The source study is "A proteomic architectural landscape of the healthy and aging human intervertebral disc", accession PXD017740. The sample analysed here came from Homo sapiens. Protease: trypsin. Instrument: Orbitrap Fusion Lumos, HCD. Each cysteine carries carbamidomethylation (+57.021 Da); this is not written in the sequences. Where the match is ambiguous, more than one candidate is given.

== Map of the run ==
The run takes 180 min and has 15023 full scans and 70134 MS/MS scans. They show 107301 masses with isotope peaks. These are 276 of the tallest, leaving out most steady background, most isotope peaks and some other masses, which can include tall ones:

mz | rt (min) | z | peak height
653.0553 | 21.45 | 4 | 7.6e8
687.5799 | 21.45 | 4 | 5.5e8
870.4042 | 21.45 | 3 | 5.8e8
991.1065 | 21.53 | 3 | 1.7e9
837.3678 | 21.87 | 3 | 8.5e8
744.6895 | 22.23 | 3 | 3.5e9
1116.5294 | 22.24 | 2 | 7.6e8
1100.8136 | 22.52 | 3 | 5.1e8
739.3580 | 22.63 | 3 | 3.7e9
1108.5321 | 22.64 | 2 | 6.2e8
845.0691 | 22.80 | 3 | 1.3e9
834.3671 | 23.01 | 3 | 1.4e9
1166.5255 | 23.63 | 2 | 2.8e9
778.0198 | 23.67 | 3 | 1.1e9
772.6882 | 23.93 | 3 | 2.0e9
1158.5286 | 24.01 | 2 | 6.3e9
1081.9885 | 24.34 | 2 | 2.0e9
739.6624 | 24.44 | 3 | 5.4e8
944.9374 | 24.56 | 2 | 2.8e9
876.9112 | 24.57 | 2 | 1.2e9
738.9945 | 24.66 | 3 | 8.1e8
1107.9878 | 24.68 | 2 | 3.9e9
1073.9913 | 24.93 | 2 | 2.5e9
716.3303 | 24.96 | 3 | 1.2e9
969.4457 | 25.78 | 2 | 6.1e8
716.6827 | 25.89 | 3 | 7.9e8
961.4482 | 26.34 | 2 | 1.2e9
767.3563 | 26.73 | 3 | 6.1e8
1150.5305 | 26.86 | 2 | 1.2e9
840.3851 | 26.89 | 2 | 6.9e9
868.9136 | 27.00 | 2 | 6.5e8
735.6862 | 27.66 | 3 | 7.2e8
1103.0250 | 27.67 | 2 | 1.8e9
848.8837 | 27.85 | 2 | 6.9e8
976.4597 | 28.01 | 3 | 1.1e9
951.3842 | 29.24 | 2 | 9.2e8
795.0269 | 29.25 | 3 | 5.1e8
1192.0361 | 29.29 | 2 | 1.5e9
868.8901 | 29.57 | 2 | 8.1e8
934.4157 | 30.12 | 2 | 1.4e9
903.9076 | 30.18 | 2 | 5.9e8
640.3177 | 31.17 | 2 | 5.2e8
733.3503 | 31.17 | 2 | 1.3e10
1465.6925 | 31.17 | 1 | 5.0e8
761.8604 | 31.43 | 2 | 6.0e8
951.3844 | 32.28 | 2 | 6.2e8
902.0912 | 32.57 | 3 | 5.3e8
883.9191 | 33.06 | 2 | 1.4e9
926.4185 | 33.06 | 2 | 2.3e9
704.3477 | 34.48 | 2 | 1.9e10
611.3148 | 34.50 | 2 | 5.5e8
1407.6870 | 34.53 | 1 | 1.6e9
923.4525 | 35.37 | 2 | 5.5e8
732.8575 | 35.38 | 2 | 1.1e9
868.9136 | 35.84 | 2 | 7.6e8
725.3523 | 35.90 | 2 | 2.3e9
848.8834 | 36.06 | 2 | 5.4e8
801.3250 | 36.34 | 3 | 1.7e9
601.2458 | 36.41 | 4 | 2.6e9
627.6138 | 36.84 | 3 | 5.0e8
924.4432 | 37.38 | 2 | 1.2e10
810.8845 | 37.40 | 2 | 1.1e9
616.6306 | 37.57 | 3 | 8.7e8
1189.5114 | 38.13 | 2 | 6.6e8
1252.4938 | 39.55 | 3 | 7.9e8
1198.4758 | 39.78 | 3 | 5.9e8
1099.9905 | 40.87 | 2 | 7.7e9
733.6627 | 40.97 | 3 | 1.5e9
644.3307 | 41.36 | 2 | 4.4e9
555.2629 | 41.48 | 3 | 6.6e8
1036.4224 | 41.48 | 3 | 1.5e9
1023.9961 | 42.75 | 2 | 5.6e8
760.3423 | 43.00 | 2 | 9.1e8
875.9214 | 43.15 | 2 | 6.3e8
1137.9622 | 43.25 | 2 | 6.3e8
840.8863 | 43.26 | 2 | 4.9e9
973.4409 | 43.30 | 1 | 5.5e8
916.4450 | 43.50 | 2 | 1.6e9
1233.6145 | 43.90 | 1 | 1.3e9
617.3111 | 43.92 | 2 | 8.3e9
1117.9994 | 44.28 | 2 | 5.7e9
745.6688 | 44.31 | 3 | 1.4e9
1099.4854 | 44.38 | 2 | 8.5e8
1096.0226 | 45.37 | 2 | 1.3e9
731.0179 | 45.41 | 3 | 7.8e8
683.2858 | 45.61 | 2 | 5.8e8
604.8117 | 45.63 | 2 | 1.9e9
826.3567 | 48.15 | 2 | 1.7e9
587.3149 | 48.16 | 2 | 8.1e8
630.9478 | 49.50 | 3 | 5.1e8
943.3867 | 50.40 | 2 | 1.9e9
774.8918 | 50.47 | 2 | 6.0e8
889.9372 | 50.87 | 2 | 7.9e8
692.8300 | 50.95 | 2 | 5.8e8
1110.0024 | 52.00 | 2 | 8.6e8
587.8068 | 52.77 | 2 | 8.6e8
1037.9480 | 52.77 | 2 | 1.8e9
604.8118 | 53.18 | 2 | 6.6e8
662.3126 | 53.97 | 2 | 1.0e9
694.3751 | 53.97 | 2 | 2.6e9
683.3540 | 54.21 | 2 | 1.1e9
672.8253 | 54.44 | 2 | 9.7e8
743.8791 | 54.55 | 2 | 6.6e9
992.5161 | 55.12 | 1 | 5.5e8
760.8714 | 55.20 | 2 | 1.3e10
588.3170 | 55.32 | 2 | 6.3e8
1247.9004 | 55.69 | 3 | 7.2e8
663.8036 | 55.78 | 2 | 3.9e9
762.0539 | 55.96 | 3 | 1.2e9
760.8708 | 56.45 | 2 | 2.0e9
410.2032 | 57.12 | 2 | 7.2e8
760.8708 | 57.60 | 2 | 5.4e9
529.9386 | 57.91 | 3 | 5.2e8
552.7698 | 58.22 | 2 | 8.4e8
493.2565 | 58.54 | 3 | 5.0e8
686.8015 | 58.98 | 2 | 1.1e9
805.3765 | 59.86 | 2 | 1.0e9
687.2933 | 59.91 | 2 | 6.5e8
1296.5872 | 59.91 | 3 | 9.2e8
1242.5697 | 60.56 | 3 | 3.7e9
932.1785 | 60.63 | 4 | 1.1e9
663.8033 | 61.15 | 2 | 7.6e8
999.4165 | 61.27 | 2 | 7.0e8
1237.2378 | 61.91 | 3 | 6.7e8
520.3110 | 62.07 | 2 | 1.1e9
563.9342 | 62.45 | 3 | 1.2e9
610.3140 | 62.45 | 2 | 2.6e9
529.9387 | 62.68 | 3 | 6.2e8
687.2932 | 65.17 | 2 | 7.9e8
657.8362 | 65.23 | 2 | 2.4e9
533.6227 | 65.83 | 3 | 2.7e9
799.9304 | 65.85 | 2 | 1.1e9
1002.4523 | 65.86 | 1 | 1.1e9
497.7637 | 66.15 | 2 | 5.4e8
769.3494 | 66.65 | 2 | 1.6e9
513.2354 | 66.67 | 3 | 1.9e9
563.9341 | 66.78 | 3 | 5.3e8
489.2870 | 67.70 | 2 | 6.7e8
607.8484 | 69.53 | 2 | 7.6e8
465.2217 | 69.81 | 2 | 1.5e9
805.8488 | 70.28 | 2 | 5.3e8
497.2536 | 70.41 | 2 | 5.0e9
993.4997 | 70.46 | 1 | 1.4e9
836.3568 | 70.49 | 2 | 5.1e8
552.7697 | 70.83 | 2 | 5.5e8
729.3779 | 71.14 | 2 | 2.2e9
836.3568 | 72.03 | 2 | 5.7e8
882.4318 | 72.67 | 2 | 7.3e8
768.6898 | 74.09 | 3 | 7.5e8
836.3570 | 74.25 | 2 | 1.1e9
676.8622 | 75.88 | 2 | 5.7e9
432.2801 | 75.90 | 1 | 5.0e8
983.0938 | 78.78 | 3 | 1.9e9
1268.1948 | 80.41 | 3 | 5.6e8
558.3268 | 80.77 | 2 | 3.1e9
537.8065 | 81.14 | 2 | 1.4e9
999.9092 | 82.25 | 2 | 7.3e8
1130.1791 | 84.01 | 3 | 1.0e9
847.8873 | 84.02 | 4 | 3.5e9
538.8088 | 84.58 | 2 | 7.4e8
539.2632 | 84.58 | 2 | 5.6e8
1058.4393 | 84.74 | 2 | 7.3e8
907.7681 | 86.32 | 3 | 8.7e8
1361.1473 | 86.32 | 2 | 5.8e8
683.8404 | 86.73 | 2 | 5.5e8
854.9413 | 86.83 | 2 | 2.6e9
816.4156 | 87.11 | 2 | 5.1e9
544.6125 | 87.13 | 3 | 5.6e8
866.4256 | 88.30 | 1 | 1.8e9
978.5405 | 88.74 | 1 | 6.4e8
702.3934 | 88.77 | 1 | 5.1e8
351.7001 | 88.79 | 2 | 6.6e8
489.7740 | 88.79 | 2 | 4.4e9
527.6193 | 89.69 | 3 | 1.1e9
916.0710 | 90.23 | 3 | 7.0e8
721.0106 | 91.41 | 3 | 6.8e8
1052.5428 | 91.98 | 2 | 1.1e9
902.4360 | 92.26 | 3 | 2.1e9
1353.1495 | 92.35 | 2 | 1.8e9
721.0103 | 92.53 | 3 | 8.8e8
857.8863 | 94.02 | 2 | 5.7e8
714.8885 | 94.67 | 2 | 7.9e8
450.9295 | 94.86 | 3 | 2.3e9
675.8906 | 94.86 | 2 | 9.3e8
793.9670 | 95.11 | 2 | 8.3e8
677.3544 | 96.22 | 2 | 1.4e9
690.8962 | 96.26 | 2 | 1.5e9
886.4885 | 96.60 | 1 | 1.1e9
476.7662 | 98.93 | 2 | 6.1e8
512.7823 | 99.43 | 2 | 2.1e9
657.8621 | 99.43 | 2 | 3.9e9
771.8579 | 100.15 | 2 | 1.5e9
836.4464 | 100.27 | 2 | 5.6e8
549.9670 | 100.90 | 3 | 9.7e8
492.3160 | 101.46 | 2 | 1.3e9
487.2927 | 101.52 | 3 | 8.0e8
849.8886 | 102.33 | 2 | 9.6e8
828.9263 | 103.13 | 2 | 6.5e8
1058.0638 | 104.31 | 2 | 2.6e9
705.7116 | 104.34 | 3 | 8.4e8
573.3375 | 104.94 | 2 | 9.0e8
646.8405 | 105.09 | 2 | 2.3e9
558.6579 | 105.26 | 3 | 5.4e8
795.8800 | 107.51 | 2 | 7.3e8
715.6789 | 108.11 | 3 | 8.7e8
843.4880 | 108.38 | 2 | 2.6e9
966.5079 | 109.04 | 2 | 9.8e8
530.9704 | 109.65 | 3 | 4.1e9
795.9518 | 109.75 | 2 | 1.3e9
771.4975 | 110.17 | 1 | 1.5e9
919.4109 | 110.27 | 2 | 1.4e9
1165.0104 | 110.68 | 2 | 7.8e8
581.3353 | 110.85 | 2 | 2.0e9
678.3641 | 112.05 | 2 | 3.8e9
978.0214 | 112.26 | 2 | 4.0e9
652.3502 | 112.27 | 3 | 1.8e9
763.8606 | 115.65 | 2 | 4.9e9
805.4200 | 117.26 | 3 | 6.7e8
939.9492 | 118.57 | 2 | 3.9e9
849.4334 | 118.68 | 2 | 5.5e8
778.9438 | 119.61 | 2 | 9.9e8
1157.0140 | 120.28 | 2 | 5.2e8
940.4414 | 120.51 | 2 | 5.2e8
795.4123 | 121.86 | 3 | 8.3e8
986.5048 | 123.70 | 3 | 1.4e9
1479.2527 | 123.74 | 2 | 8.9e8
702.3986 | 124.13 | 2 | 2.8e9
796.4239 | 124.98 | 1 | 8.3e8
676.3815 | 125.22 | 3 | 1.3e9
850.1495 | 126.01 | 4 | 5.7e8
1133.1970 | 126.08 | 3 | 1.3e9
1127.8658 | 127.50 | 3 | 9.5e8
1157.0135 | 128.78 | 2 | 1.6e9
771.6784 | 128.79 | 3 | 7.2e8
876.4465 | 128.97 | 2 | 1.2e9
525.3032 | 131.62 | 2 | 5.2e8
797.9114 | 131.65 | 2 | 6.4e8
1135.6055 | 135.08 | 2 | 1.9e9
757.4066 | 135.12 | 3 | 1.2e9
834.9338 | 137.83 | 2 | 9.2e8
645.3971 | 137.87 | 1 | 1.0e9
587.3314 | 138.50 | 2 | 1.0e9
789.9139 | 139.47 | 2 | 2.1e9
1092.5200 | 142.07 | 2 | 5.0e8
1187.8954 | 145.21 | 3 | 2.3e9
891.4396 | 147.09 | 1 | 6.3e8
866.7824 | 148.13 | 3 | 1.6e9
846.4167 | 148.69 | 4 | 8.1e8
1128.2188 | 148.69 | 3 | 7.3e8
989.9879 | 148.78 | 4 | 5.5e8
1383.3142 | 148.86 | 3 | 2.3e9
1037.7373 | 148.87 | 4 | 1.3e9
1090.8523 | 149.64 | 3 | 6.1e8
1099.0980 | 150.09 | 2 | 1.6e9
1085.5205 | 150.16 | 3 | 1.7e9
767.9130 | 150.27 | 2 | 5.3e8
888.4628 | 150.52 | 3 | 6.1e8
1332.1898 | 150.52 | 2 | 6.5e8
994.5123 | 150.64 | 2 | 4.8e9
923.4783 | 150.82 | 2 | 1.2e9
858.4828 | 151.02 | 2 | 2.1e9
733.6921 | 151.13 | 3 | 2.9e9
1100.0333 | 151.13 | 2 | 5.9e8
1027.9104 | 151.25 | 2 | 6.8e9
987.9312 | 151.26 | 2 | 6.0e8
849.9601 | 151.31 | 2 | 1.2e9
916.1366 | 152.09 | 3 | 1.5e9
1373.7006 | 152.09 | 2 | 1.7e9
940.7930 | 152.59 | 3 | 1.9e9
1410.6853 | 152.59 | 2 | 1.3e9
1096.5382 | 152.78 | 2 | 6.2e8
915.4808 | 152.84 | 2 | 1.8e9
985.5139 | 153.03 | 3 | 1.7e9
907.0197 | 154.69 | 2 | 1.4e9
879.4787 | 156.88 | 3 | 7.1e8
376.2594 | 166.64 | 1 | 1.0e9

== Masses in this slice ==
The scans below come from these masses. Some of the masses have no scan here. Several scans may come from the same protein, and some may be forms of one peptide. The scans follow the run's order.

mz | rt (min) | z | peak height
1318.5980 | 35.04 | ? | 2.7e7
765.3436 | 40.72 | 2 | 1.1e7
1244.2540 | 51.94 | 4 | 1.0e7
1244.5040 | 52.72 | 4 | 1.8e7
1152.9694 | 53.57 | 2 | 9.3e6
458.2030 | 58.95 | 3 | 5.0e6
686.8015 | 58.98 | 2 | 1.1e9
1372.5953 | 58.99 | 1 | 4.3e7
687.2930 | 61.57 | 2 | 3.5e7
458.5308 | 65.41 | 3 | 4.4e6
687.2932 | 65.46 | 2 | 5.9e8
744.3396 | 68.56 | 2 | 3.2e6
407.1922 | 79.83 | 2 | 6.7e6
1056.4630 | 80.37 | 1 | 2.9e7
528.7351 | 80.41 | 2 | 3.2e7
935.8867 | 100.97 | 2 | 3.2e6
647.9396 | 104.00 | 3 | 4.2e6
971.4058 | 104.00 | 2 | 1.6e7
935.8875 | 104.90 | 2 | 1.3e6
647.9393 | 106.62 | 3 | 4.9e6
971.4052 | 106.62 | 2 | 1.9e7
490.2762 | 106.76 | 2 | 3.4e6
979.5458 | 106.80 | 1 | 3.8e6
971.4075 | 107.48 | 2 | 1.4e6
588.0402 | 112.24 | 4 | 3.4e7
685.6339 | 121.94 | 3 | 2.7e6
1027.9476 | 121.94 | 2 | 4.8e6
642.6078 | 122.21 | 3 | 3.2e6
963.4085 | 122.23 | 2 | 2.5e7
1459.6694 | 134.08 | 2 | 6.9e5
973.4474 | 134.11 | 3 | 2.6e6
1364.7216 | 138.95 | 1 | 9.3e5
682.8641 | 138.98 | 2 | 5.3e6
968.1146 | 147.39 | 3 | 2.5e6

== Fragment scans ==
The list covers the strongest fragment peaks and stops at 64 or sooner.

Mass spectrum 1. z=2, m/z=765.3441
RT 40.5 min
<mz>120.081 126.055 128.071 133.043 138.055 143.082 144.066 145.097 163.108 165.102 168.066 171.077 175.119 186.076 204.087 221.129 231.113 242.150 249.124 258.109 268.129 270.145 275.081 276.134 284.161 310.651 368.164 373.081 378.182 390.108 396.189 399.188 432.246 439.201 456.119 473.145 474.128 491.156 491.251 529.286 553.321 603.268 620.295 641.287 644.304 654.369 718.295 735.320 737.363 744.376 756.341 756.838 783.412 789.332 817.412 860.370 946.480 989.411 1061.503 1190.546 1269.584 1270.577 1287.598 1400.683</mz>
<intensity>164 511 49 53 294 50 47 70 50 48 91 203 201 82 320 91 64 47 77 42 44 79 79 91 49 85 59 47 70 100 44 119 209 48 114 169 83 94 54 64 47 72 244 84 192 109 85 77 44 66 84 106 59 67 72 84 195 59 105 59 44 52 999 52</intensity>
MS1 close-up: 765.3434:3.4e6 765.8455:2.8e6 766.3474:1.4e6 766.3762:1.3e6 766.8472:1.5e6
Fragment assignments:
y1 +R 175.119
y3 +CR 491.251
y4 +E 620.295
y5 +N(deam) 735.320
y7++ +AA 439.201
y10++ +FQE 641.287
b2 +FT 249.124
b3 +F 396.189
y4-NH3 603.268
y5-NH3 718.295
y6-NH3 789.332
y7-NH3 860.370
y8-NH3 989.411
b2-H2O 231.113
b3-H2O 378.182
a2 221.129
precursor-H2O++ 756.341
precursor-NH3++ 756.838
internal-AAN(deam) 258.109
imm. F 120.081
imm. C(cam) 133.043
Best hit: FTFQEAAN(deam)ECRR, near certain
From: Aggrecan core protein (ACAN, P16112)

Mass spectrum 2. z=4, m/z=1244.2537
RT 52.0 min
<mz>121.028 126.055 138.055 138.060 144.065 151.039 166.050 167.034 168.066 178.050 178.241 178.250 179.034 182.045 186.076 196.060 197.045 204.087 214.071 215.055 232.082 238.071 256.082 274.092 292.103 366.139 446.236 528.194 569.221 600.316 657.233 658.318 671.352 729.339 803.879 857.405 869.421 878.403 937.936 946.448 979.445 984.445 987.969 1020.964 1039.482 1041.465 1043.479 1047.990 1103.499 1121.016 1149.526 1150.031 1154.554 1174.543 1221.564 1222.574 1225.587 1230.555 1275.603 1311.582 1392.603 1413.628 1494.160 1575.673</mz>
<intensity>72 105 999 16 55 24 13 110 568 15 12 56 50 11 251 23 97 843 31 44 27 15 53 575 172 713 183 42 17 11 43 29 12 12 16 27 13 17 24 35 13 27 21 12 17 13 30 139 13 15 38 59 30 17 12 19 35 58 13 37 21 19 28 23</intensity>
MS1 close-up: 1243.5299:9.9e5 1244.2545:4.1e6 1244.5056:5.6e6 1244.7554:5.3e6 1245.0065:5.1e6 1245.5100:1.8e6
Fragment assignments:
y4 446.236
y6 +PD 658.318
y8 +GY 878.403
y9 +T 979.445
y11 +NQ 1221.564
b5 600.316
b6 +A 671.352
HexNAc fragment 138.055
HexNAc fragment 144.065
HexNAc-2H2O 168.066
HexNAc-H2O 186.076
HexNAc 204.087
NeuAc-H2O 274.092
NeuAc 292.103
HexHexNAc 366.139
Hex2HexNAc 528.194
HexHexNAcNeuAc 657.233
Y0++ 946.448
Y1++ 1047.990
Y1+Fuc++ 1121.016
Y2++ 1149.526
Y2+Fuc++ 1222.574
Y3++ 1230.555
Y4++ 1311.582
Y5++ 1392.603
Y2++ iso1 1150.031
Best hit: TVYVHAN(HexNAc6Hex7Fuc1NeuAc2)QTGYPDPSSR selected as M+1, very likely
From: Aggrecan core protein (ACAN, P16112)

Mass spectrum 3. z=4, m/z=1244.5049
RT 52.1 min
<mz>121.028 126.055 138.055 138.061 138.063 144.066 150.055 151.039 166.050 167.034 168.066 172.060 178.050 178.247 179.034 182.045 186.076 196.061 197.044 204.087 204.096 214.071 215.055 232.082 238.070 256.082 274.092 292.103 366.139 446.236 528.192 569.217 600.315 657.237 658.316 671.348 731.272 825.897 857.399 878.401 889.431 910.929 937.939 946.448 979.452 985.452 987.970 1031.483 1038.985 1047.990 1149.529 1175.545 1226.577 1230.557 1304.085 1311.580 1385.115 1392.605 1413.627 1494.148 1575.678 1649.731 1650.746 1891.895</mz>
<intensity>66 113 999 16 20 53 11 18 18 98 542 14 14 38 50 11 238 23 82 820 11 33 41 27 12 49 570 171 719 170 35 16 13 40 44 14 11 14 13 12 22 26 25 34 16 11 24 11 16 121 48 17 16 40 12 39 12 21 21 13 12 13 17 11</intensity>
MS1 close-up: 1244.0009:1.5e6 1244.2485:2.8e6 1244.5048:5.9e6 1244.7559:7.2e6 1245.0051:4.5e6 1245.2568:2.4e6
Fragment assignments:
y4 446.236
y6 +PD 658.316
y8 +GY 878.401
y9 +T 979.452
b5 600.315
b6 +A 671.348
HexNAc fragment 138.055
HexNAc fragment 144.066
HexNAc-2H2O 168.066
HexNAc-H2O 186.076
HexNAc 204.087
NeuAc-H2O 274.092
NeuAc 292.103
HexHexNAc 366.139
Hex2HexNAc 528.192
HexHexNAcNeuAc 657.237
Y0++ 946.448
Y1++ 1047.990
Y2++ 1149.529
Y3++ 1230.557
Y4++ 1311.580
Y5++ 1392.605
Y0 1891.895
Best hit: TVYVHAN(HexNAc6Hex7Fuc1NeuAc2)QTGYPDPSSR selected as M+2, very likely
From: Aggrecan core protein (ACAN, P16112)

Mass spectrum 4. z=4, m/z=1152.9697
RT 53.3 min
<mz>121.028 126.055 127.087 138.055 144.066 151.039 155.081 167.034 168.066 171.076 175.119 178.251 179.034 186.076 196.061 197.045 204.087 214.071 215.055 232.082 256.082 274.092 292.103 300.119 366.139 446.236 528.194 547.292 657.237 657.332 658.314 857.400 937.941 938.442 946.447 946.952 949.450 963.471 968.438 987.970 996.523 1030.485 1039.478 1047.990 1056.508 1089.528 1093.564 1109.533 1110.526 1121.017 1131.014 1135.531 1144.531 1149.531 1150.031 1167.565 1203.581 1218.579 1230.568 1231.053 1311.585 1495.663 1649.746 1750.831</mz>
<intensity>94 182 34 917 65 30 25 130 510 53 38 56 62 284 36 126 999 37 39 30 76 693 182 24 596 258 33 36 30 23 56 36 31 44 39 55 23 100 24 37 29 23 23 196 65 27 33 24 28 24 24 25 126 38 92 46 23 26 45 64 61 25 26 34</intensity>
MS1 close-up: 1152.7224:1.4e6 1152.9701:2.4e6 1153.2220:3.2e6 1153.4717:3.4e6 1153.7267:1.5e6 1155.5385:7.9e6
Fragment assignments: nothing assigned
Best hit: none found

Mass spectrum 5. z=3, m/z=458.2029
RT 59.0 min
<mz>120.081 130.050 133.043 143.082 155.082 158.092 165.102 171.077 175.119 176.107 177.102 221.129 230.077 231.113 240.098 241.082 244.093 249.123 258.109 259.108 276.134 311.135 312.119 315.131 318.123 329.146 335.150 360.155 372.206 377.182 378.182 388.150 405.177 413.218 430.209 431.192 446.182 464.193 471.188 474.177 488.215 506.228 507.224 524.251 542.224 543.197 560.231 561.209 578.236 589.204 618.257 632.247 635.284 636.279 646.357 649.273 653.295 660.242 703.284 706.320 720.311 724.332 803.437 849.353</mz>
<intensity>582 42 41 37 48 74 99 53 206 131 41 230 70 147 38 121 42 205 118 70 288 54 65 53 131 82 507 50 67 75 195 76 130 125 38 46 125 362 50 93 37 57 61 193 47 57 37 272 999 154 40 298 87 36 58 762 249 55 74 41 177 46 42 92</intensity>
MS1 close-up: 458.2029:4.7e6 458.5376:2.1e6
Against scan 1, this peptide measures about 157.09 Da lighter. Recurring here: scan 1's b2 and y1. Shifted by that mass: scan 1's y5 to 578.236 (y4 here).
Fragment assignments:
y1 +R 175.119
y2 +C 335.150
y3 +E 464.193
y4 +N 578.236
y5 +A 649.273
y6 +A 720.311
y7 +E 849.353
b2 +FT 249.123
b4 +FQ 524.251
b5 +E 653.295
b6 +A 724.332
y1-NH3 158.092
y2-NH3 318.123
y3-H2O 446.182
y4-H2O 560.231
y4-NH3 561.209
y5-NH3 632.247
y6-NH3 703.284
b2-H2O 231.113
b3-H2O 378.182
b4-NH3 507.224
b5-H2O 635.284
b6-H2O 706.320
a2 221.129
internal-AA 143.082
internal-QE-H2O 240.098
internal-NE 244.093
internal-QE 258.109
internal-FQ 276.134
internal-QEA-H2O 311.135
internal-ANE 315.131
internal-QEA 329.146
internal-TFQ 377.182
internal-FQE 405.177
internal-TFQE 506.228
imm. F 120.081
imm. C(cam) 133.043
Best hit: FTFQEAANECR, near certain
From: Aggrecan core protein (ACAN, P16112)

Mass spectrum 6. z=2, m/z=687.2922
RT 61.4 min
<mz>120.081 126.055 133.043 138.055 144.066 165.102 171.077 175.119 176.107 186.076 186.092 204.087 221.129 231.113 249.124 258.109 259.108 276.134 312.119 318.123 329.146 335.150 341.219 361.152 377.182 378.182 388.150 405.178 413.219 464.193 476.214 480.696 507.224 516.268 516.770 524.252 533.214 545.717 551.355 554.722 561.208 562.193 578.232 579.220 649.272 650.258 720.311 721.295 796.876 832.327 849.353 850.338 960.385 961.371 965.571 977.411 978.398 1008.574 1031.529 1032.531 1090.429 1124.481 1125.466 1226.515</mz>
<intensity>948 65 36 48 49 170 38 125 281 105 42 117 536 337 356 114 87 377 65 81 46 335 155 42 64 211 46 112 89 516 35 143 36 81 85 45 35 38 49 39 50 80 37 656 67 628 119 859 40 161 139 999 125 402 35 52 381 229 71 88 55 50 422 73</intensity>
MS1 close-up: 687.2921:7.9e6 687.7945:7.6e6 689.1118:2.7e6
Compared with scan 5, this peptide measures about 0.98 Da heavier. The peaks in common include scan 5's b2, b4, y1, y2 and y3. Moved by the same mass: that scan's y4 to 579.220, y5 to 650.258, y6 to 721.295, y7 to 850.338.
Fragment assignments:
y1 +R 175.119
y2 +C 335.150
y3 +E 464.193
y4 +N(deam) 579.220
y5 +A 650.258
y6 +A 721.295
y6++ 361.152
y7 +E 850.338
y8 +Q 978.398
y9 +F 1125.466
y10 +T 1226.515
b2 +FT 249.124
b4 +FQ 524.252
y2-NH3 318.123
y4-H2O 561.208
y4-NH3 562.193
y7-H2O 832.327
y8-H2O 960.385
y8-NH3 961.371
y8-H2O++ 480.696
y9-NH3++ 554.722
b2-H2O 231.113
b3-H2O 378.182
b4-NH3 507.224
a2 221.129
internal-QE 258.109
internal-FQ 276.134
internal-QEA 329.146
internal-TFQ 377.182
internal-FQE 405.178
internal-FQEA 476.214
imm. F 120.081
imm. C(cam) 133.043
Best hit: FTFQEAAN(deam)ECR, near certain
From: Aggrecan core protein (ACAN, P16112)

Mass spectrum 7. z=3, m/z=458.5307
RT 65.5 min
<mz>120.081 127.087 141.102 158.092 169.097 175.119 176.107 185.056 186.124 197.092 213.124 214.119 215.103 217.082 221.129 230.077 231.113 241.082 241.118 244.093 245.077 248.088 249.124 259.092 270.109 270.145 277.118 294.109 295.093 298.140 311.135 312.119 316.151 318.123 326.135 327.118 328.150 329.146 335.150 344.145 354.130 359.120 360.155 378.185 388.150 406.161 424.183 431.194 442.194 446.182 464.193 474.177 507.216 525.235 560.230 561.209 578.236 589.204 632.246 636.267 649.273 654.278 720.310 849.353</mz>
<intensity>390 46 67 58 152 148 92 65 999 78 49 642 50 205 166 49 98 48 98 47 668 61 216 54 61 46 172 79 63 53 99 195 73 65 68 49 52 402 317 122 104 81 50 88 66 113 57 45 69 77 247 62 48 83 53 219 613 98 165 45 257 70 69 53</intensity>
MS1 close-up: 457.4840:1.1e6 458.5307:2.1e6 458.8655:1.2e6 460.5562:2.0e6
Same neutral mass as scan 6, at another charge, but 4 min later. A modification may sit on another residue here, which would move the fragments between the two sites. Recurring here: scan 6's b2, y1, y2 and y3.
Fragment assignments:
y1 +R 175.119
y2 +C 335.150
y3 +E 464.193
y4 +N 578.236
y5 +A 649.273
y6 +A 720.310
y7 +E 849.353
b2 +FT 249.124
b4 +FQ(deam) 525.235
b5 +E 654.278
y1-NH3 158.092
y2-NH3 318.123
y3-H2O 446.182
y4-H2O 560.230
y4-NH3 561.209
y5-NH3 632.246
b2-H2O 231.113
b3-H2O 378.185
b5-H2O 636.267
a2 221.129
internal-FQ(deam)E-H2O 388.150
internal-FQ(deam)E 406.161
imm. F 120.081
Best hit: FTFQ(deam)EAANECR, near certain
From: Aggrecan core protein (ACAN, P16112)

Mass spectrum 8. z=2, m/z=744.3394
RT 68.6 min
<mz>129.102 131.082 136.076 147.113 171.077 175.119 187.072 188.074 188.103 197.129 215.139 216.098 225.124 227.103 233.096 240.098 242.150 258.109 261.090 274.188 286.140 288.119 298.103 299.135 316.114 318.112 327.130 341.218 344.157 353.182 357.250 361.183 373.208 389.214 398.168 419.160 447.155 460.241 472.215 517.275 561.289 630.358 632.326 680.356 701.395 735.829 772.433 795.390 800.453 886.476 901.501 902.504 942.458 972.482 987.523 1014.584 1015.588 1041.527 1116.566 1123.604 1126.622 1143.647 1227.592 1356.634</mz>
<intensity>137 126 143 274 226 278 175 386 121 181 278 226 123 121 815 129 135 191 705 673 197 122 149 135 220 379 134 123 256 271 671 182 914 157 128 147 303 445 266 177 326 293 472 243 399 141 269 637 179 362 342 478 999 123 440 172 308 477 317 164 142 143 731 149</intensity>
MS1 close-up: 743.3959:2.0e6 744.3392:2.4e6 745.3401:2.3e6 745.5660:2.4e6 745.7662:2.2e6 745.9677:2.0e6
Fragment assignments:
y1 +K 147.113
y3 +PE 373.208
y4 +S 460.241
y5 +T 561.289
y6 +A 632.326
y7 +Y 795.390
y8 +F 942.458
y9 +V 1041.527
y11 +GE 1227.592
y12 +E 1356.634
b2 +ME 261.090
b3 +G 318.112
b4 +E 447.155
y1-H2O 129.102
a2 233.096
a4 419.160
precursor-NH3++ 735.829
internal-EG 187.072
internal-PE 227.103
internal-GEV 286.140
internal-EGE-H2O 298.103
internal-EGE 316.114
imm. Y 136.076
Best hit: MEGEVFYATSPEK, near certain
From: Aggrecan core protein (ACAN, P16112)

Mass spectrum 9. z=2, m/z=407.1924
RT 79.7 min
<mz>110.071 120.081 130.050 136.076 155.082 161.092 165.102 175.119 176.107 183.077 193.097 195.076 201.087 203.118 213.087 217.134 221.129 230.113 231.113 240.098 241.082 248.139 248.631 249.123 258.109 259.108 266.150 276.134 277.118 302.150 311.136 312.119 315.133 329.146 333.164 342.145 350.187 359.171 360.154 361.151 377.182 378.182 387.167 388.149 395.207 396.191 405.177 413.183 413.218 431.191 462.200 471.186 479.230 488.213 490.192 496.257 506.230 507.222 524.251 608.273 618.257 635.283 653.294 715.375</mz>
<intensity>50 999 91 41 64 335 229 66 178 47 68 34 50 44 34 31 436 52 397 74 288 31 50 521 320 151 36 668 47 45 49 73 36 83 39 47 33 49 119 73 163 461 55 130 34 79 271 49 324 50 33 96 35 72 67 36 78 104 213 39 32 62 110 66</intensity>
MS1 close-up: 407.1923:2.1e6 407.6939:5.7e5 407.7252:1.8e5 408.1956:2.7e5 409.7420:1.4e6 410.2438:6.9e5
Compared with scan 5, the neutral mass is about 559.22 Da lighter. Recurring here: that scan's b2, b4 and b5. Shifted by that mass: that scan's y6 to 161.092 (y2 here).
Fragment assignments:
y2 +AA 161.092
b2 +FT 249.123
b3 +F 396.191
b4 +Q 524.251
b5 +E 653.294
b2-H2O 231.113
b3-H2O 378.182
b4-NH3 507.222
b5-H2O 635.283
a2 221.129
a4 496.257
internal-EA-H2O 183.077
internal-EA 201.087
internal-QE-CO 230.113
internal-QE-H2O 240.098
internal-FQ-CO 248.139
internal-QE 258.109
internal-FQ 276.134
internal-QEA-H2O 311.136
internal-QEA 329.146
internal-TFQ-H2O 359.171
internal-TFQ 377.182
internal-FQE-H2O 387.167
internal-FQE 405.177
imm. F 120.081
Best hit: FTFQEAA, likely
From: Aggrecan core protein (ACAN, P16112), if the peptide is right

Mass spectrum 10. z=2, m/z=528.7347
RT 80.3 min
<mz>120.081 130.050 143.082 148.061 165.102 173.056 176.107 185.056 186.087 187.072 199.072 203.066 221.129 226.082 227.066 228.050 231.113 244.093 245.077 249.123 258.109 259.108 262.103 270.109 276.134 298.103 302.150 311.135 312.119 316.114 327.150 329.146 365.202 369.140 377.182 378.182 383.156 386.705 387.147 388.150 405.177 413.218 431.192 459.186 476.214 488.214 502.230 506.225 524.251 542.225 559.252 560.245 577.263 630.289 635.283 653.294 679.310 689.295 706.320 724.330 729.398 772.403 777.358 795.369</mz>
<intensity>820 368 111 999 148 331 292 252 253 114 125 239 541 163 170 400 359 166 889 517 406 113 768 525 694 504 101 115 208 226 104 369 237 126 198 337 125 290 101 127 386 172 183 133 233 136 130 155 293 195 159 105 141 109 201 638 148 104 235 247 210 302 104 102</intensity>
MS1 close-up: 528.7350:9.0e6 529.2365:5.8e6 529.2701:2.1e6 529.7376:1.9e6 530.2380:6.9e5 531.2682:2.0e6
Against scan 5, the neutral mass is about 316.13 Da lighter. Recurring here: scan 5's b2, b4, b5 and b6. Moved by the same mass: scan 5's y3 to 148.061 (y1 here), y4 to 262.103 (y2 here).
Fragment assignments:
y1 +E 148.061
y2 +N 262.103
b2 +FT 249.123
b4 +FQ 524.251
b5 +E 653.294
b6 +A 724.330
b7 +A 795.369
y1-H2O 130.050
y2-H2O 244.093
y2-NH3 245.077
y3-NH3 316.114
b2-H2O 231.113
b3-H2O 378.182
b5-H2O 635.283
b6-H2O 706.320
b7-H2O 777.358
a2 221.129
internal-AA 143.082
internal-AN 186.087
internal-QE 258.109
internal-FQ 276.134
internal-QEA-H2O 311.135
internal-QEA 329.146
internal-TFQ 377.182
internal-FQE 405.177
internal-FQEA 476.214
internal-TFQE 506.225
imm. F 120.081
Best hit: FTFQEAANE, near certain
From: Aggrecan core protein (ACAN, P16112)

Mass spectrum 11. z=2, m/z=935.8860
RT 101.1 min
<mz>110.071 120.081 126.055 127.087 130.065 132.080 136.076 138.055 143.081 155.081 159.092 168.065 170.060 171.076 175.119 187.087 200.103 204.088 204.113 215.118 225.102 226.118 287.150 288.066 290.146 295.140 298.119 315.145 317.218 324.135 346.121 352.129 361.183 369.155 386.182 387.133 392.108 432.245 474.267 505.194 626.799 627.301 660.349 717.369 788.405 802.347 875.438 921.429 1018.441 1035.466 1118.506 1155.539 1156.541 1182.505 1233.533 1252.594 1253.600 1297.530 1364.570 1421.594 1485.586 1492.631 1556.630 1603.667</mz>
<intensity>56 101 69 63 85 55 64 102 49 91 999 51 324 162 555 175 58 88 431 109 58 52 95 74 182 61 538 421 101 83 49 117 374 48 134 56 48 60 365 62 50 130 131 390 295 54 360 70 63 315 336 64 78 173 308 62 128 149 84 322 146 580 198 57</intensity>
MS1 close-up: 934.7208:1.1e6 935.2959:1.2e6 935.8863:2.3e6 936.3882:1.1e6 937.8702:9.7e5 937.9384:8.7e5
Fragment assignments:
y1 +R 175.119
y2 +D 290.146
y3 +A 361.183
y4 +L 474.267
y5 +W 660.349
y6 +G 717.369
y7 +A 788.405
y8 +S 875.438
y9 +C 1035.466
y10 +M(ox) 1182.505
y11 +D 1297.530
y13 +GM 1485.586
y14 +A 1556.630
b2 +WQ 315.145
b3 +A 386.182
y9-NH3 1018.441
y10-CH4SO 1118.506
y11-CH4SO 1233.533
y12-CH4SO 1364.570
y13-CH4SO 1421.594
y14-CH4SO 1492.631
b2-NH3 298.119
b3-NH3 369.155
a2 287.150
internal-QA 200.103
imm. W 159.092
Best hit: WQAGMDM(ox)CSAGWLADR, near certain
From: Aggrecan core protein (ACAN, P16112)

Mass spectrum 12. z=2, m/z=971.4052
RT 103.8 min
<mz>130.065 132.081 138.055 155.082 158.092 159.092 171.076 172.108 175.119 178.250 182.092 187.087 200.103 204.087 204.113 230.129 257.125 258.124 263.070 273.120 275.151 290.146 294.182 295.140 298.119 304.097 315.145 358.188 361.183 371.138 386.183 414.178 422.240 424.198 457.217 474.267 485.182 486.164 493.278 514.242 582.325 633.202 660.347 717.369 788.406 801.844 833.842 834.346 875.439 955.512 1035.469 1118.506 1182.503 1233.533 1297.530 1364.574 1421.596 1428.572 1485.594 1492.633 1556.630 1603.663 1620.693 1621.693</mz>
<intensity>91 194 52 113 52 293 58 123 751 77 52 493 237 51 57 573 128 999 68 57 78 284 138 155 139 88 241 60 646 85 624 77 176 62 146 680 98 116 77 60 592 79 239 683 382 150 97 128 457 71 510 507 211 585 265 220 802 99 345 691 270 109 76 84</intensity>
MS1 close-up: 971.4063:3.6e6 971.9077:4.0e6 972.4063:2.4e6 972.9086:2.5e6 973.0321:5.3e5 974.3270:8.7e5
Against scan 11, the neutral mass is about 71.04 Da heavier. Shared peaks include that scan's y6, y7, y8, y9, y10, y11, y13 and y14. Shifted by that mass: scan 11's b2 to 386.183 (b3 here), b3 to 457.217 (b4 here).
Fragment assignments:
y1 +R 175.119
y2 +D 290.146
y3 +A 361.183
y4 +L 474.267
y5 +W 660.347
y6 +G 717.369
y7 +A 788.406
y8 +S 875.439
y9 +C 1035.469
y10 +M(ox) 1182.503
y11 +D 1297.530
y12 +M 1428.572
y13 +G 1485.594
y14 +A 1556.630
b2 +AW 258.124
b3 +Q 386.183
b4 +A 457.217
b5 +G 514.242
y1-NH3 158.092
y2-NH3 273.120
y10-CH4SO 1118.506
y11-CH4SO 1233.533
y12-CH4SO 1364.574
y13-CH4SO 1421.596
y14-CH4SO 1492.633
y15-CH4SO 1620.693
y15-H2O++ 833.842
a2 230.129
a3 358.188
internal-QA-CO 172.108
internal-QA 200.103
internal-QAG 257.125
internal-DM(ox) 263.070
internal-GMD 304.097
internal-WQ 315.145
imm. W 159.092
y15-H2O++ iso1 834.346
y15-CH4SO iso1 1621.693
Best hit: AWQAGMDM(ox)CSAGWLADR, near certain
From: Aggrecan core protein (ACAN, P16112)

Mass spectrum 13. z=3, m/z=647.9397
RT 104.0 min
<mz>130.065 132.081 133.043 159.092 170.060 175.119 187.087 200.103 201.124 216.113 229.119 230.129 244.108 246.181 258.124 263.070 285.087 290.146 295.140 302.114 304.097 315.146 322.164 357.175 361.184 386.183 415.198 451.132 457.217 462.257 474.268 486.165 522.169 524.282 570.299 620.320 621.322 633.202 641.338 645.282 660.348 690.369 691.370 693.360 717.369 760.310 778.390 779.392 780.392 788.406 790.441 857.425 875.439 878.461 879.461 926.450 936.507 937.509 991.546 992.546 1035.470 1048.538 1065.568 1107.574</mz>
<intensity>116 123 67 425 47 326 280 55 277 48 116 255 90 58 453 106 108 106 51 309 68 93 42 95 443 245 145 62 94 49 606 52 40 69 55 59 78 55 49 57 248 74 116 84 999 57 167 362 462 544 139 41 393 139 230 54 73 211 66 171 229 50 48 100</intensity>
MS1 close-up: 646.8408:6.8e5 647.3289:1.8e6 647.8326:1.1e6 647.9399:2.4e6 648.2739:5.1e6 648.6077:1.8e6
Same neutral mass as scan 12, in a different charge state and at about the same time. Recurring here: that scan's y2, y3, y4, y5, y6, y7, y8 and y9.
Fragment assignments:
y1 +R 175.119
y2 +D 290.146
y3 +A 361.184
y4 +L 474.268
y5 +W 660.348
y6 +G 717.369
y7 +A 788.406
y8 +S 875.439
y9 +C 1035.470
b2 +AW 258.124
b3 +Q 386.183
b4 +A 457.217
b6 +GM 645.282
b7 +D 760.310
y5-NH3++ 322.164
y8-H2O 857.425
a2 230.129
internal-QA 200.103
internal-GW-CO 216.113
internal-GW 244.108
internal-DM(ox) 263.070
internal-GMD 304.097
internal-WQ 315.146
internal-GMDM(ox) 451.132
imm. C(cam) 133.043
imm. W 159.092
Best hit: AWQAGMDM(ox)CSAGWLADR, very likely
From: Aggrecan core protein (ACAN, P16112)

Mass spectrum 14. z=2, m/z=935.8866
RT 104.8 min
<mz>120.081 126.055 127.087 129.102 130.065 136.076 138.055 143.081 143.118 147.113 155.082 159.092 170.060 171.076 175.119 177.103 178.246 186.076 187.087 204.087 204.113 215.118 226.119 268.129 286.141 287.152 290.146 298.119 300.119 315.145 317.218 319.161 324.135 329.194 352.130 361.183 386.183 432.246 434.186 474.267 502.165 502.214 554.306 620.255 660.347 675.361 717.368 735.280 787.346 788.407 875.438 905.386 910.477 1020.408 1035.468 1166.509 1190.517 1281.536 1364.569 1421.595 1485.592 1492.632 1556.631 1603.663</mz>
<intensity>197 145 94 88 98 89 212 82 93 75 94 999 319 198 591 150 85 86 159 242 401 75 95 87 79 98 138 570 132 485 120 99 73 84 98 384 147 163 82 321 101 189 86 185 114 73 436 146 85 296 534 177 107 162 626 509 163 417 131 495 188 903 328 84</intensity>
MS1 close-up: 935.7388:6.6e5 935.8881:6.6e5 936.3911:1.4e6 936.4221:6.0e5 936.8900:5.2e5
The same precursor as scan 11, but 4 min later. A modification may sit on another residue here, which would move the fragments between the two sites. The peaks in common include that scan's y4, y5, y6, y7, y8, y9, y13 and y14.
Fragment assignments:
y1 +R 175.119
y2 +D 290.146
y3 +A 361.183
y4 +L 474.267
y5 +W 660.347
y6 +G 717.368
y7 +A 788.407
y8 +S 875.438
y9 +C 1035.468
y10 +M 1166.509
y11 +D 1281.536
y13 +GM(ox) 1485.592
y14 +A 1556.631
b2 +WQ 315.145
b3 +A 386.183
y12-CH4SO 1364.569
y13-CH4SO 1421.595
y14-CH4SO 1492.632
b2-NH3 298.119
a2 287.152
imm. W 159.092
Best hit: WQAGM(ox)DMCSAGWLADR, near certain
From: Aggrecan core protein (ACAN, P16112)

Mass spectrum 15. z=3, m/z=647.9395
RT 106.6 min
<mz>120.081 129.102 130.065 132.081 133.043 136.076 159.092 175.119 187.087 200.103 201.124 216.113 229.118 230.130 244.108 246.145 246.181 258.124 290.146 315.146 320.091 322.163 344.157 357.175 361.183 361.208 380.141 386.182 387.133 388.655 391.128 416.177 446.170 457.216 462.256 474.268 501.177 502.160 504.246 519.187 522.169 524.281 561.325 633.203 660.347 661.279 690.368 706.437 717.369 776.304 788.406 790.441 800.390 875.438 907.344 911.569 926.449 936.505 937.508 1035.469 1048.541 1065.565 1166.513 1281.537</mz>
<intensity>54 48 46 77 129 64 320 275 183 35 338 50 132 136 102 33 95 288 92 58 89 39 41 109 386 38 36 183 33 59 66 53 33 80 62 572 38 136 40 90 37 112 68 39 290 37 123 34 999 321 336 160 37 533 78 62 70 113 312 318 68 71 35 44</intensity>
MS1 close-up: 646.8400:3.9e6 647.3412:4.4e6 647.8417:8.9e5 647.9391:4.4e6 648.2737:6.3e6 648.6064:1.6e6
The same precursor as scan 13, but 3 min later. A modification may sit on another residue here, which would move the fragments between the two sites. The peaks in common include scan 13's y2, y3, y4, y5, y6, y7, y8 and y9.
Fragment assignments:
y1 +R 175.119
y2 +D 290.146
y3 +A 361.183
y4 +L 474.268
y5 +W 660.347
y6 +G 717.369
y7 +A 788.406
y8 +S 875.438
y9 +C 1035.469
y10 +M 1166.513
y11 +D 1281.537
b2 +AW 258.124
b3 +Q 386.182
b4 +A 457.216
b6 +GM(ox) 661.279
b7 +D 776.304
b8 +M 907.344
y3-NH3 344.157
y5-NH3++ 322.163
a2 230.130
internal-QA 200.103
internal-GW-CO 216.113
internal-GW 244.108
internal-WQ 315.146
internal-GM(ox)D 320.091
internal-AGM(ox)D 391.128
imm. C(cam) 133.043
imm. W 159.092
Best hit: AWQAGM(ox)DMCSAGWLADR, near certain
From: Aggrecan core protein (ACAN, P16112)

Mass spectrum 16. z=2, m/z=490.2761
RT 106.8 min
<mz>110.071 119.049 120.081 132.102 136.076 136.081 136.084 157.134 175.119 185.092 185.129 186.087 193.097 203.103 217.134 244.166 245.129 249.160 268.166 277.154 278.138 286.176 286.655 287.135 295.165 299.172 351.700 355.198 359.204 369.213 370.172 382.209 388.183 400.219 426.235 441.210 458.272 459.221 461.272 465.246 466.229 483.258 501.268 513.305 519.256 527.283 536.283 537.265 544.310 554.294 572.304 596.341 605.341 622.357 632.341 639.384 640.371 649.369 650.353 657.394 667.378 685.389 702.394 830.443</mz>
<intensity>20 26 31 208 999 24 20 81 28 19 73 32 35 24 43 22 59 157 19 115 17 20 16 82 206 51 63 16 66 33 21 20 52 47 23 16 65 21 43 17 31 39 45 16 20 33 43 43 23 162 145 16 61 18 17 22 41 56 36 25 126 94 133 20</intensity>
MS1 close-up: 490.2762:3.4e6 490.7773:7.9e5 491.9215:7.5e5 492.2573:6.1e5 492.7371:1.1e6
Fragment assignments:
y1 +L 132.102
y2 +Y 295.165
b2 +LA 185.129
b3 +T 286.176
b6 +TGQ 572.304
b7 +L 685.389
y2-H2O 277.154
b3-H2O 268.166
b4-H2O 369.213
b5-H2O 426.235
b6-H2O 554.294
b7-H2O 667.378
b8-H2O 830.443
a2 157.134
a6 544.310
a7 657.394
internal-TT-H2O 185.092
internal-GQ 186.087
internal-TT 203.103
internal-TGQ 287.135
internal-GQL 299.172
internal-TTGQ 388.183
internal-TGQL 400.219
imm. Y 136.076
Best hit: LATTGQLYL, near certain
From: Aggrecan core protein (ACAN, P16112)

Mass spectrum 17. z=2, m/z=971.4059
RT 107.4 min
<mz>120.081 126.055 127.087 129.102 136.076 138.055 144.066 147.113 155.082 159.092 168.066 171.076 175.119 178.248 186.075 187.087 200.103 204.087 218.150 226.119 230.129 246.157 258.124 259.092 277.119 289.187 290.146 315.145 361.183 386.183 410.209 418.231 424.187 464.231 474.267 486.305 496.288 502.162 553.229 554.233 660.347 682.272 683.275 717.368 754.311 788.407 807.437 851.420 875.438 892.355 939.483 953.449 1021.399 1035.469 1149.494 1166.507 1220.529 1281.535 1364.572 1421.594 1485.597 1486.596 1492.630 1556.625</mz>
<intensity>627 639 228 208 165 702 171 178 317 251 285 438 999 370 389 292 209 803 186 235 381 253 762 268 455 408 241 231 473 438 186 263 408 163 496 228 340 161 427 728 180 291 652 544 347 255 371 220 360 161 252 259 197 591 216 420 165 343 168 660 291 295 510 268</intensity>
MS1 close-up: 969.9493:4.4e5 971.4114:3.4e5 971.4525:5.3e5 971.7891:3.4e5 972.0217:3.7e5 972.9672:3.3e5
The same neutral mass as scan 13, in a different charge state, but 3 min later. A modification may sit on another residue here, which would move the fragments between the two sites. Recurring here: scan 13's y2, y3, y4, y5, y6, y7, y8 and y9.
Fragment assignments:
y1 +R 175.119
y2 +D 290.146
y3 +A 361.183
y4 +L 474.267
y5 +W 660.347
y6 +G 717.368
y7 +A 788.407
y8 +S 875.438
y9 +C 1035.469
y10 +M 1166.507
y11 +D 1281.535
y13 +GM(ox) 1485.597
y14 +A 1556.625
b2 +AW 258.124
b3 +Q 386.183
y12-CH4SO 1364.572
y13-CH4SO 1421.594
y14-CH4SO 1492.630
a2 230.129
internal-AGW 315.145
imm. W 159.092
y13 iso1 1486.596
Best hit: AWQAGM(ox)DMCSAGWLADR, near certain
From: Aggrecan core protein (ACAN, P16112)

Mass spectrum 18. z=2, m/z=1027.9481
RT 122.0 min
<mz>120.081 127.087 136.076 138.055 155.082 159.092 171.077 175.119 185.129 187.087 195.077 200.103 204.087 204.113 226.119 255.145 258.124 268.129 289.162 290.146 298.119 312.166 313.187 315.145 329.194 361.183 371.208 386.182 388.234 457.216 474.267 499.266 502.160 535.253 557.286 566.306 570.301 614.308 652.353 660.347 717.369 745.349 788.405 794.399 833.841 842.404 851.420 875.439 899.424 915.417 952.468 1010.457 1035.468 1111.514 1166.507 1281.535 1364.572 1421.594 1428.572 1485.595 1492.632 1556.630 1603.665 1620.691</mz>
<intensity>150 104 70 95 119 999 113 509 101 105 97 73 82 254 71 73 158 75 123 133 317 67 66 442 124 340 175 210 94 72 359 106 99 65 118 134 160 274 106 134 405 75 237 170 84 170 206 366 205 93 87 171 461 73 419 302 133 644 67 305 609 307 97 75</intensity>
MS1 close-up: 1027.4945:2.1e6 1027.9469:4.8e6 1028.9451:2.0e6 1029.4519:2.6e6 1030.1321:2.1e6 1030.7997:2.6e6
Against scan 13, the neutral mass is about 113.08 Da heavier. Recurring here: that scan's y2, y3, y4, y5, y6, y7, y8 and y9. Shifted by that mass: scan 13's b2 to 371.208 (b3 here), b3 to 499.266 (b4 here), b4 to 570.301 (b5 here).
Fragment assignments:
y1 +R 175.119
y2 +D 290.146
y3 +A 361.183
y4 +L 474.267
y5 +W 660.347
y6 +G 717.369
y7 +A 788.405
y8 +S 875.439
y9 +C 1035.468
y10 +M 1166.507
y11 +D 1281.535
y12 +M(ox) 1428.572
y13 +G 1485.595
y14 +A 1556.630
b2 +LA 185.129
b3 +W 371.208
b4 +Q 499.266
b5 +A 570.301
y12-CH4SO 1364.572
y13-CH4SO 1421.594
y14-CH4SO 1492.632
y15-CH4SO 1620.691
y15-H2O++ 833.841
internal-QA 200.103
internal-AW 258.124
internal-WQ 315.145
internal-AWQ 386.182
imm. W 159.092
Best hit: LAWQAGM(ox)DMCSAGWLADR, near certain
From: Aggrecan core protein (ACAN, P16112)

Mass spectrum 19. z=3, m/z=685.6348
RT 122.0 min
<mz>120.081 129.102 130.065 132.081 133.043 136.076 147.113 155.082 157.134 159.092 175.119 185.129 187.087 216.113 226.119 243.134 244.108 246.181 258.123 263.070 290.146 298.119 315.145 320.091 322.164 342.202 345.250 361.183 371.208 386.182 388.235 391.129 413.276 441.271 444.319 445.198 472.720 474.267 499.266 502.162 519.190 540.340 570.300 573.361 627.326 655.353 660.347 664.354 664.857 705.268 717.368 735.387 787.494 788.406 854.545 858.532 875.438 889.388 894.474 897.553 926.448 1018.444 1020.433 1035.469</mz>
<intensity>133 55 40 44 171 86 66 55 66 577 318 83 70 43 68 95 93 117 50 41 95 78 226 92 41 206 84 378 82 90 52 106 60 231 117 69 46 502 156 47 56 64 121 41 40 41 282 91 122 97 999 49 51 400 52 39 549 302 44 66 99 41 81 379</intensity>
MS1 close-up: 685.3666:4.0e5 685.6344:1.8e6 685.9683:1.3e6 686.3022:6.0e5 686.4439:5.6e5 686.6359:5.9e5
The same neutral mass as scan 18, at another charge and at about the same time. Shared peaks include that scan's y2, y3, y4, y5, y6, y7, y8 and y9.
Fragment assignments:
y1 +R 175.119
y2 +D 290.146
y3 +A 361.183
y4 +L 474.267
y5 +W 660.347
y6 +G 717.368
y7 +A 788.406
y8 +S 875.438
y9 +C 1035.469
b2 +LA 185.129
b3 +W 371.208
b4 +Q 499.266
b5 +A 570.300
b6 +G 627.326
b8 +M(ox)D 889.388
b9 +M 1020.433
y5-NH3++ 322.164
y9-NH3 1018.444
a2 157.134
internal-GW-CO 216.113
internal-GW 244.108
internal-AW 258.123
internal-M(ox)D 263.070
internal-WQ 315.145
internal-GM(ox)D 320.091
internal-AWQ 386.182
internal-AGM(ox)D 391.129
imm. C(cam) 133.043
imm. W 159.092
Best hit: LAWQAGM(ox)DMCSAGWLADR, very likely
From: Aggrecan core protein (ACAN, P16112)

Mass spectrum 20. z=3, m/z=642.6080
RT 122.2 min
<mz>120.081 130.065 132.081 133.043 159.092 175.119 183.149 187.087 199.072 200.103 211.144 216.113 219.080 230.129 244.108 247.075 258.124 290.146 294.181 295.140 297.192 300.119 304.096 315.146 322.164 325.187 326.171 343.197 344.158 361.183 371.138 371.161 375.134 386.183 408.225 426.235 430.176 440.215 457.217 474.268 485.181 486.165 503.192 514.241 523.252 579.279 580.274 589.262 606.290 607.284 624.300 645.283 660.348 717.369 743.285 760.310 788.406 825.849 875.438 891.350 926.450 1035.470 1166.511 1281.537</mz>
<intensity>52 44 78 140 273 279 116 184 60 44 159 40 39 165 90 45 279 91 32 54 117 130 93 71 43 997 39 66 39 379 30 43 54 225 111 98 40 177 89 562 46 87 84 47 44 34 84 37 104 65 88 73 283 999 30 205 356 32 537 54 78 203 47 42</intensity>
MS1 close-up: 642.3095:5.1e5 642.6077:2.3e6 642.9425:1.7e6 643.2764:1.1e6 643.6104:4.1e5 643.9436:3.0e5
Against scan 12, the neutral mass is about 15.99 Da lighter. The peaks in common include scan 12's y2, y3, y4, y5, y6, y7, y8 and y9. Shifted by that mass: scan 12's y10 to 1166.511, y11 to 1281.537.
Fragment assignments:
y1 +R 175.119
y2 +D 290.146
y3 +A 361.183
y4 +L 474.268
y5 +W 660.348
y6 +G 717.369
y7 +A 788.406
y8 +S 875.438
y9 +C 1035.470
y10 +M 1166.511
y11 +D 1281.537
b2 +AW 258.124
b3 +Q 386.183
b4 +A 457.217
b5 +G 514.241
b6 +M 645.283
b7 +D 760.310
b8 +M 891.350
y3-NH3 344.158
y5-NH3++ 322.164
y15-H2O++ 825.849
b7-NH3 743.285
a2 230.129
internal-QA 200.103
internal-GW-CO 216.113
internal-MD-CO 219.080
internal-GW 244.108
internal-MD 247.075
internal-GMD 304.096
internal-WQ 315.146
internal-AGMD 375.134
imm. C(cam) 133.043
imm. W 159.092
Best hit: AWQAGMDMCSAGWLADR, near certain
From: Aggrecan core protein (ACAN, P16112)

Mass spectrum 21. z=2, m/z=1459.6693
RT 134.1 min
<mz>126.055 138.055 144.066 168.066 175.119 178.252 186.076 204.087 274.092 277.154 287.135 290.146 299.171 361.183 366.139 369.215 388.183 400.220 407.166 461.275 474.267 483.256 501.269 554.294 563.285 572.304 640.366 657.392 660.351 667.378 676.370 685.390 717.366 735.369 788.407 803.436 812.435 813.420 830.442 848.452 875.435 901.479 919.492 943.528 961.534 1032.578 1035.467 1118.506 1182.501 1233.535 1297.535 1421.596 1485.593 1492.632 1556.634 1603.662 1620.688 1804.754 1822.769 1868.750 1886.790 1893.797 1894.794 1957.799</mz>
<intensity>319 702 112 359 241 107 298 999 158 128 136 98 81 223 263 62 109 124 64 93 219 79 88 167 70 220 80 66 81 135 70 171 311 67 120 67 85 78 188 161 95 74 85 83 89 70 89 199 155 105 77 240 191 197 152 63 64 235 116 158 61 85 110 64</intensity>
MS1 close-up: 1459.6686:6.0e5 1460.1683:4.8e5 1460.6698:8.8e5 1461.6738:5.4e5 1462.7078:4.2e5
Relative to scan 19, this peptide measures about 863.44 Da heavier. Recurring here: that scan's y2, y3, y4, y5, y6, y7, y8 and y9.
Fragment assignments:
y1 +R 175.119
y2 +D 290.146
y3 +A 361.183
y4 +L 474.267
y5 +W 660.351
y6 +G 717.366
y7 +A 788.407
y8 +S 875.435
y9 +C 1035.467
y10 +M(ox) 1182.501
y11 +D 1297.535
y13 +GM 1485.593
y14 +A 1556.634
y17 +AW(ox)Q 1957.799
b6 572.304
b7 +L 685.390
b8 +Y 848.452
b9 +L 961.534
b10 +A 1032.578
y10-CH4SO 1118.506
y11-CH4SO 1233.535
y13-CH4SO 1421.596
y14-CH4SO 1492.632
y15-CH4SO 1620.688
y16-CH4SO 1822.769
y16-H2O 1868.750
y17-CH4SO 1893.797
b4-H2O 369.215
b6-H2O 554.294
b7-H2O 667.378
b8-H2O 830.442
b9-H2O 943.528
a7 657.392
internal-TGQ 287.135
internal-GQL 299.171
internal-TTGQ 388.183
internal-TGQL 400.220
internal-LYLA 461.275
y17-CH4SO iso1 1894.794
Best hit: LATTGQLYLAW(ox)QAGMDM(ox)CSAGWLADR, very likely; alternatively LATTGQLYLAWQAGM(ox)DM(ox)CSAGWLADR, long shot
From: Aggrecan core protein (ACAN, P16112)

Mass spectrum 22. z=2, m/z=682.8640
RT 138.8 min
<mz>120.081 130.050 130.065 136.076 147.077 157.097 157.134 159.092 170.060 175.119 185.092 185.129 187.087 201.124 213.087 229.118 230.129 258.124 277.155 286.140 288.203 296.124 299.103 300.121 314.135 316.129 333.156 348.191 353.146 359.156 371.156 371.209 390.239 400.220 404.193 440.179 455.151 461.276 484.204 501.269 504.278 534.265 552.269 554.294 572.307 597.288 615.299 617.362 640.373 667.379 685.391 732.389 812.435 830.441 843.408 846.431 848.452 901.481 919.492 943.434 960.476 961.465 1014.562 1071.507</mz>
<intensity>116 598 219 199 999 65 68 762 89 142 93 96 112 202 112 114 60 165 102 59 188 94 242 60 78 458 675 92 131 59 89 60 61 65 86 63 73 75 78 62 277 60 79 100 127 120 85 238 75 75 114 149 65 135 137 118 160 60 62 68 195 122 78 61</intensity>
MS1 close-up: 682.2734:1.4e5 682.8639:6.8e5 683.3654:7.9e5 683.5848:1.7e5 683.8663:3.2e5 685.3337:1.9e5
Against scan 16, the neutral mass is about 385.18 Da heavier. Shared peaks include that scan's b2, b6 and b7.
Fragment assignments:
y1 +Q 147.077
y2 +W 333.156
y3 +A 404.193
b2 +LA 185.129
b6 572.307
b7 +L 685.391
b8 +Y 848.452
y1-NH3 130.050
y2-NH3 316.129
b6-H2O 554.294
b7-H2O 667.379
b8-H2O 830.441
b10-H2O 1014.562
a2 157.134
internal-AW-CO 230.129
internal-AW 258.124
internal-LY 277.155
internal-YLA 348.191
internal-LAW 371.209
internal-LYL 390.239
internal-TGQL 400.220
internal-LYLA 461.276
imm. Y 136.076
imm. W 159.092
Best hit: LATTGQLYLAWQ, near certain
From: Aggrecan core protein (ACAN, P16112)

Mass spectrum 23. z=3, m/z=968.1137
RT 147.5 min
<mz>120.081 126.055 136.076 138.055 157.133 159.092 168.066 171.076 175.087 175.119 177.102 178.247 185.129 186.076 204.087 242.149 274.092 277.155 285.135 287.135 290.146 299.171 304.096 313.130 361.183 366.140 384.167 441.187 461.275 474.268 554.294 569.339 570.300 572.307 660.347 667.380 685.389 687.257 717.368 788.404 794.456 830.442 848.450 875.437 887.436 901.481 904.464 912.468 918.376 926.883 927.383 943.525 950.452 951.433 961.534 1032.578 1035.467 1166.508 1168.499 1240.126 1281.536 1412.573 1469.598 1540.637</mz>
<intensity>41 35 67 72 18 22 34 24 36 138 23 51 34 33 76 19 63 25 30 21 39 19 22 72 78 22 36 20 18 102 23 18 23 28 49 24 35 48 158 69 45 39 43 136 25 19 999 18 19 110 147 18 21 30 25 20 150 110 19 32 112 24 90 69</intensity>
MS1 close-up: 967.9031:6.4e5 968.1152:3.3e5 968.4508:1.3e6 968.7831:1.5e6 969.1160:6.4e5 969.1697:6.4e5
Against scan 21, the neutral mass is about 16.00 Da lighter. The peaks in common include scan 21's y2, y3, y4, y5, y6, y7, y8 and y9. Moved by the same mass: that scan's y10 to 1166.508, y11 to 1281.536, y13 to 1469.598, y14 to 1540.637.
Fragment assignments:
y1 +R 175.119
y2 +D 290.146
y3 +A 361.183
y4 +L 474.268
y5 +W 660.347
y6 +G 717.368
y7 +A 788.404
y8 +S 875.437
y9 +C 1035.467
y10 +M 1166.508
y11 +D 1281.536
y12 +M 1412.573
y13 +G 1469.598
y14 +A 1540.637
b2 +LA 185.129
b6 572.307
b7 +L 685.389
b8 +Y 848.450
b9 +L 961.534
b10 +A 1032.578
y16-H2O++ 926.883
y16-NH3++ 927.383
b6-H2O 554.294
b7-H2O 667.380
b8-H2O 830.442
b9-H2O 943.525
a2 157.133
internal-QL 242.149
internal-LY 277.155
internal-TGQ 287.135
internal-GQL 299.171
internal-GMD 304.096
internal-LYLA 461.275
imm. Y 136.076
imm. W 159.092
Best hit: LATTGQLYLAW(ox)QAGMDMCSAGWLADR, very likely
From: Aggrecan core protein (ACAN, P16112)

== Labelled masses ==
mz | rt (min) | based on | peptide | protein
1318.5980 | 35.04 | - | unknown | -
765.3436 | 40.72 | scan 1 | FTFQEAAN(deam)ECRR | ACAN
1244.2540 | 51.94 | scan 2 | TVYVHAN(HexNAc6Hex7Fuc1NeuAc2)QTGYPDPSSR selected as M+1 | ACAN
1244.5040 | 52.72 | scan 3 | TVYVHAN(HexNAc6Hex7Fuc1NeuAc2)QTGYPDPSSR selected as M+2 | ACAN
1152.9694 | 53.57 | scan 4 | unknown | -
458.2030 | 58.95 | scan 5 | FTFQEAANECR | ACAN
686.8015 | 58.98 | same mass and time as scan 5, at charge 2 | FTFQEAANECR | ACAN
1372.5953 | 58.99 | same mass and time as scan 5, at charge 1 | FTFQEAANECR | ACAN
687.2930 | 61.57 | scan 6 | FTFQEAAN(deam)ECR | ACAN
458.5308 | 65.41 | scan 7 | FTFQ(deam)EAANECR | ACAN
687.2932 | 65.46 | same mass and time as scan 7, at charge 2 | FTFQ(deam)EAANECR | ACAN
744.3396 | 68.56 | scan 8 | MEGEVFYATSPEK | ACAN
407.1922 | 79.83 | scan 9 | FTFQEAA (uncertain) | ACAN, if the peptide is right
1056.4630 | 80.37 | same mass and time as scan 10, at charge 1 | FTFQEAANE | ACAN
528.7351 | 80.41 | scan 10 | FTFQEAANE | ACAN
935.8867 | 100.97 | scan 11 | WQAGMDM(ox)CSAGWLADR | ACAN
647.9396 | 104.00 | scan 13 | AWQAGMDM(ox)CSAGWLADR | ACAN
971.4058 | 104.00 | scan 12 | AWQAGMDM(ox)CSAGWLADR | ACAN
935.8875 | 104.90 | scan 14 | WQAGM(ox)DMCSAGWLADR | ACAN
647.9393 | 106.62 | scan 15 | AWQAGM(ox)DMCSAGWLADR | ACAN
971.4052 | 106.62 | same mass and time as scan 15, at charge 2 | AWQAGM(ox)DMCSAGWLADR | ACAN
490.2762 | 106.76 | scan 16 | LATTGQLYL | ACAN
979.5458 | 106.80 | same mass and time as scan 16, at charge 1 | LATTGQLYL | ACAN
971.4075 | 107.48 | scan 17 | AWQAGM(ox)DMCSAGWLADR | ACAN
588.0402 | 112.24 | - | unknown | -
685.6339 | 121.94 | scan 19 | LAWQAGM(ox)DMCSAGWLADR | ACAN
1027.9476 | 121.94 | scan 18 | LAWQAGM(ox)DMCSAGWLADR | ACAN
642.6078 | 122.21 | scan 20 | AWQAGMDMCSAGWLADR | ACAN
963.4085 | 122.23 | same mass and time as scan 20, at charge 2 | AWQAGMDMCSAGWLADR | ACAN
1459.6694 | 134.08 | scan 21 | LATTGQLYLAW(ox)QAGMDM(ox)CSAGWLADR (site uncertain) | ACAN
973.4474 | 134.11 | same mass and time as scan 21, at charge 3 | LATTGQLYLAW(ox)QAGMDM(ox)CSAGWLADR (site uncertain) | ACAN
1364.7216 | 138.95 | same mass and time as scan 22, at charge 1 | LATTGQLYLAWQ | ACAN
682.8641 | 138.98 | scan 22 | LATTGQLYLAWQ | ACAN
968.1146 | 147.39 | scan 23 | LATTGQLYLAW(ox)QAGMDMCSAGWLADR | ACAN

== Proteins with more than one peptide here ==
- Scans 1, 2, 3, 5, 6, 7, 8, 10, 11, 12, 13, 14, 15, 16, 17, 18, 19, 20, 21, 22 and 23: 11 peptides of Aggrecan core protein (ACAN, P16112). These scans cover residues 251-275, 280-305 and 327-343 of its 2530 residues. Scan 9 may belong here too.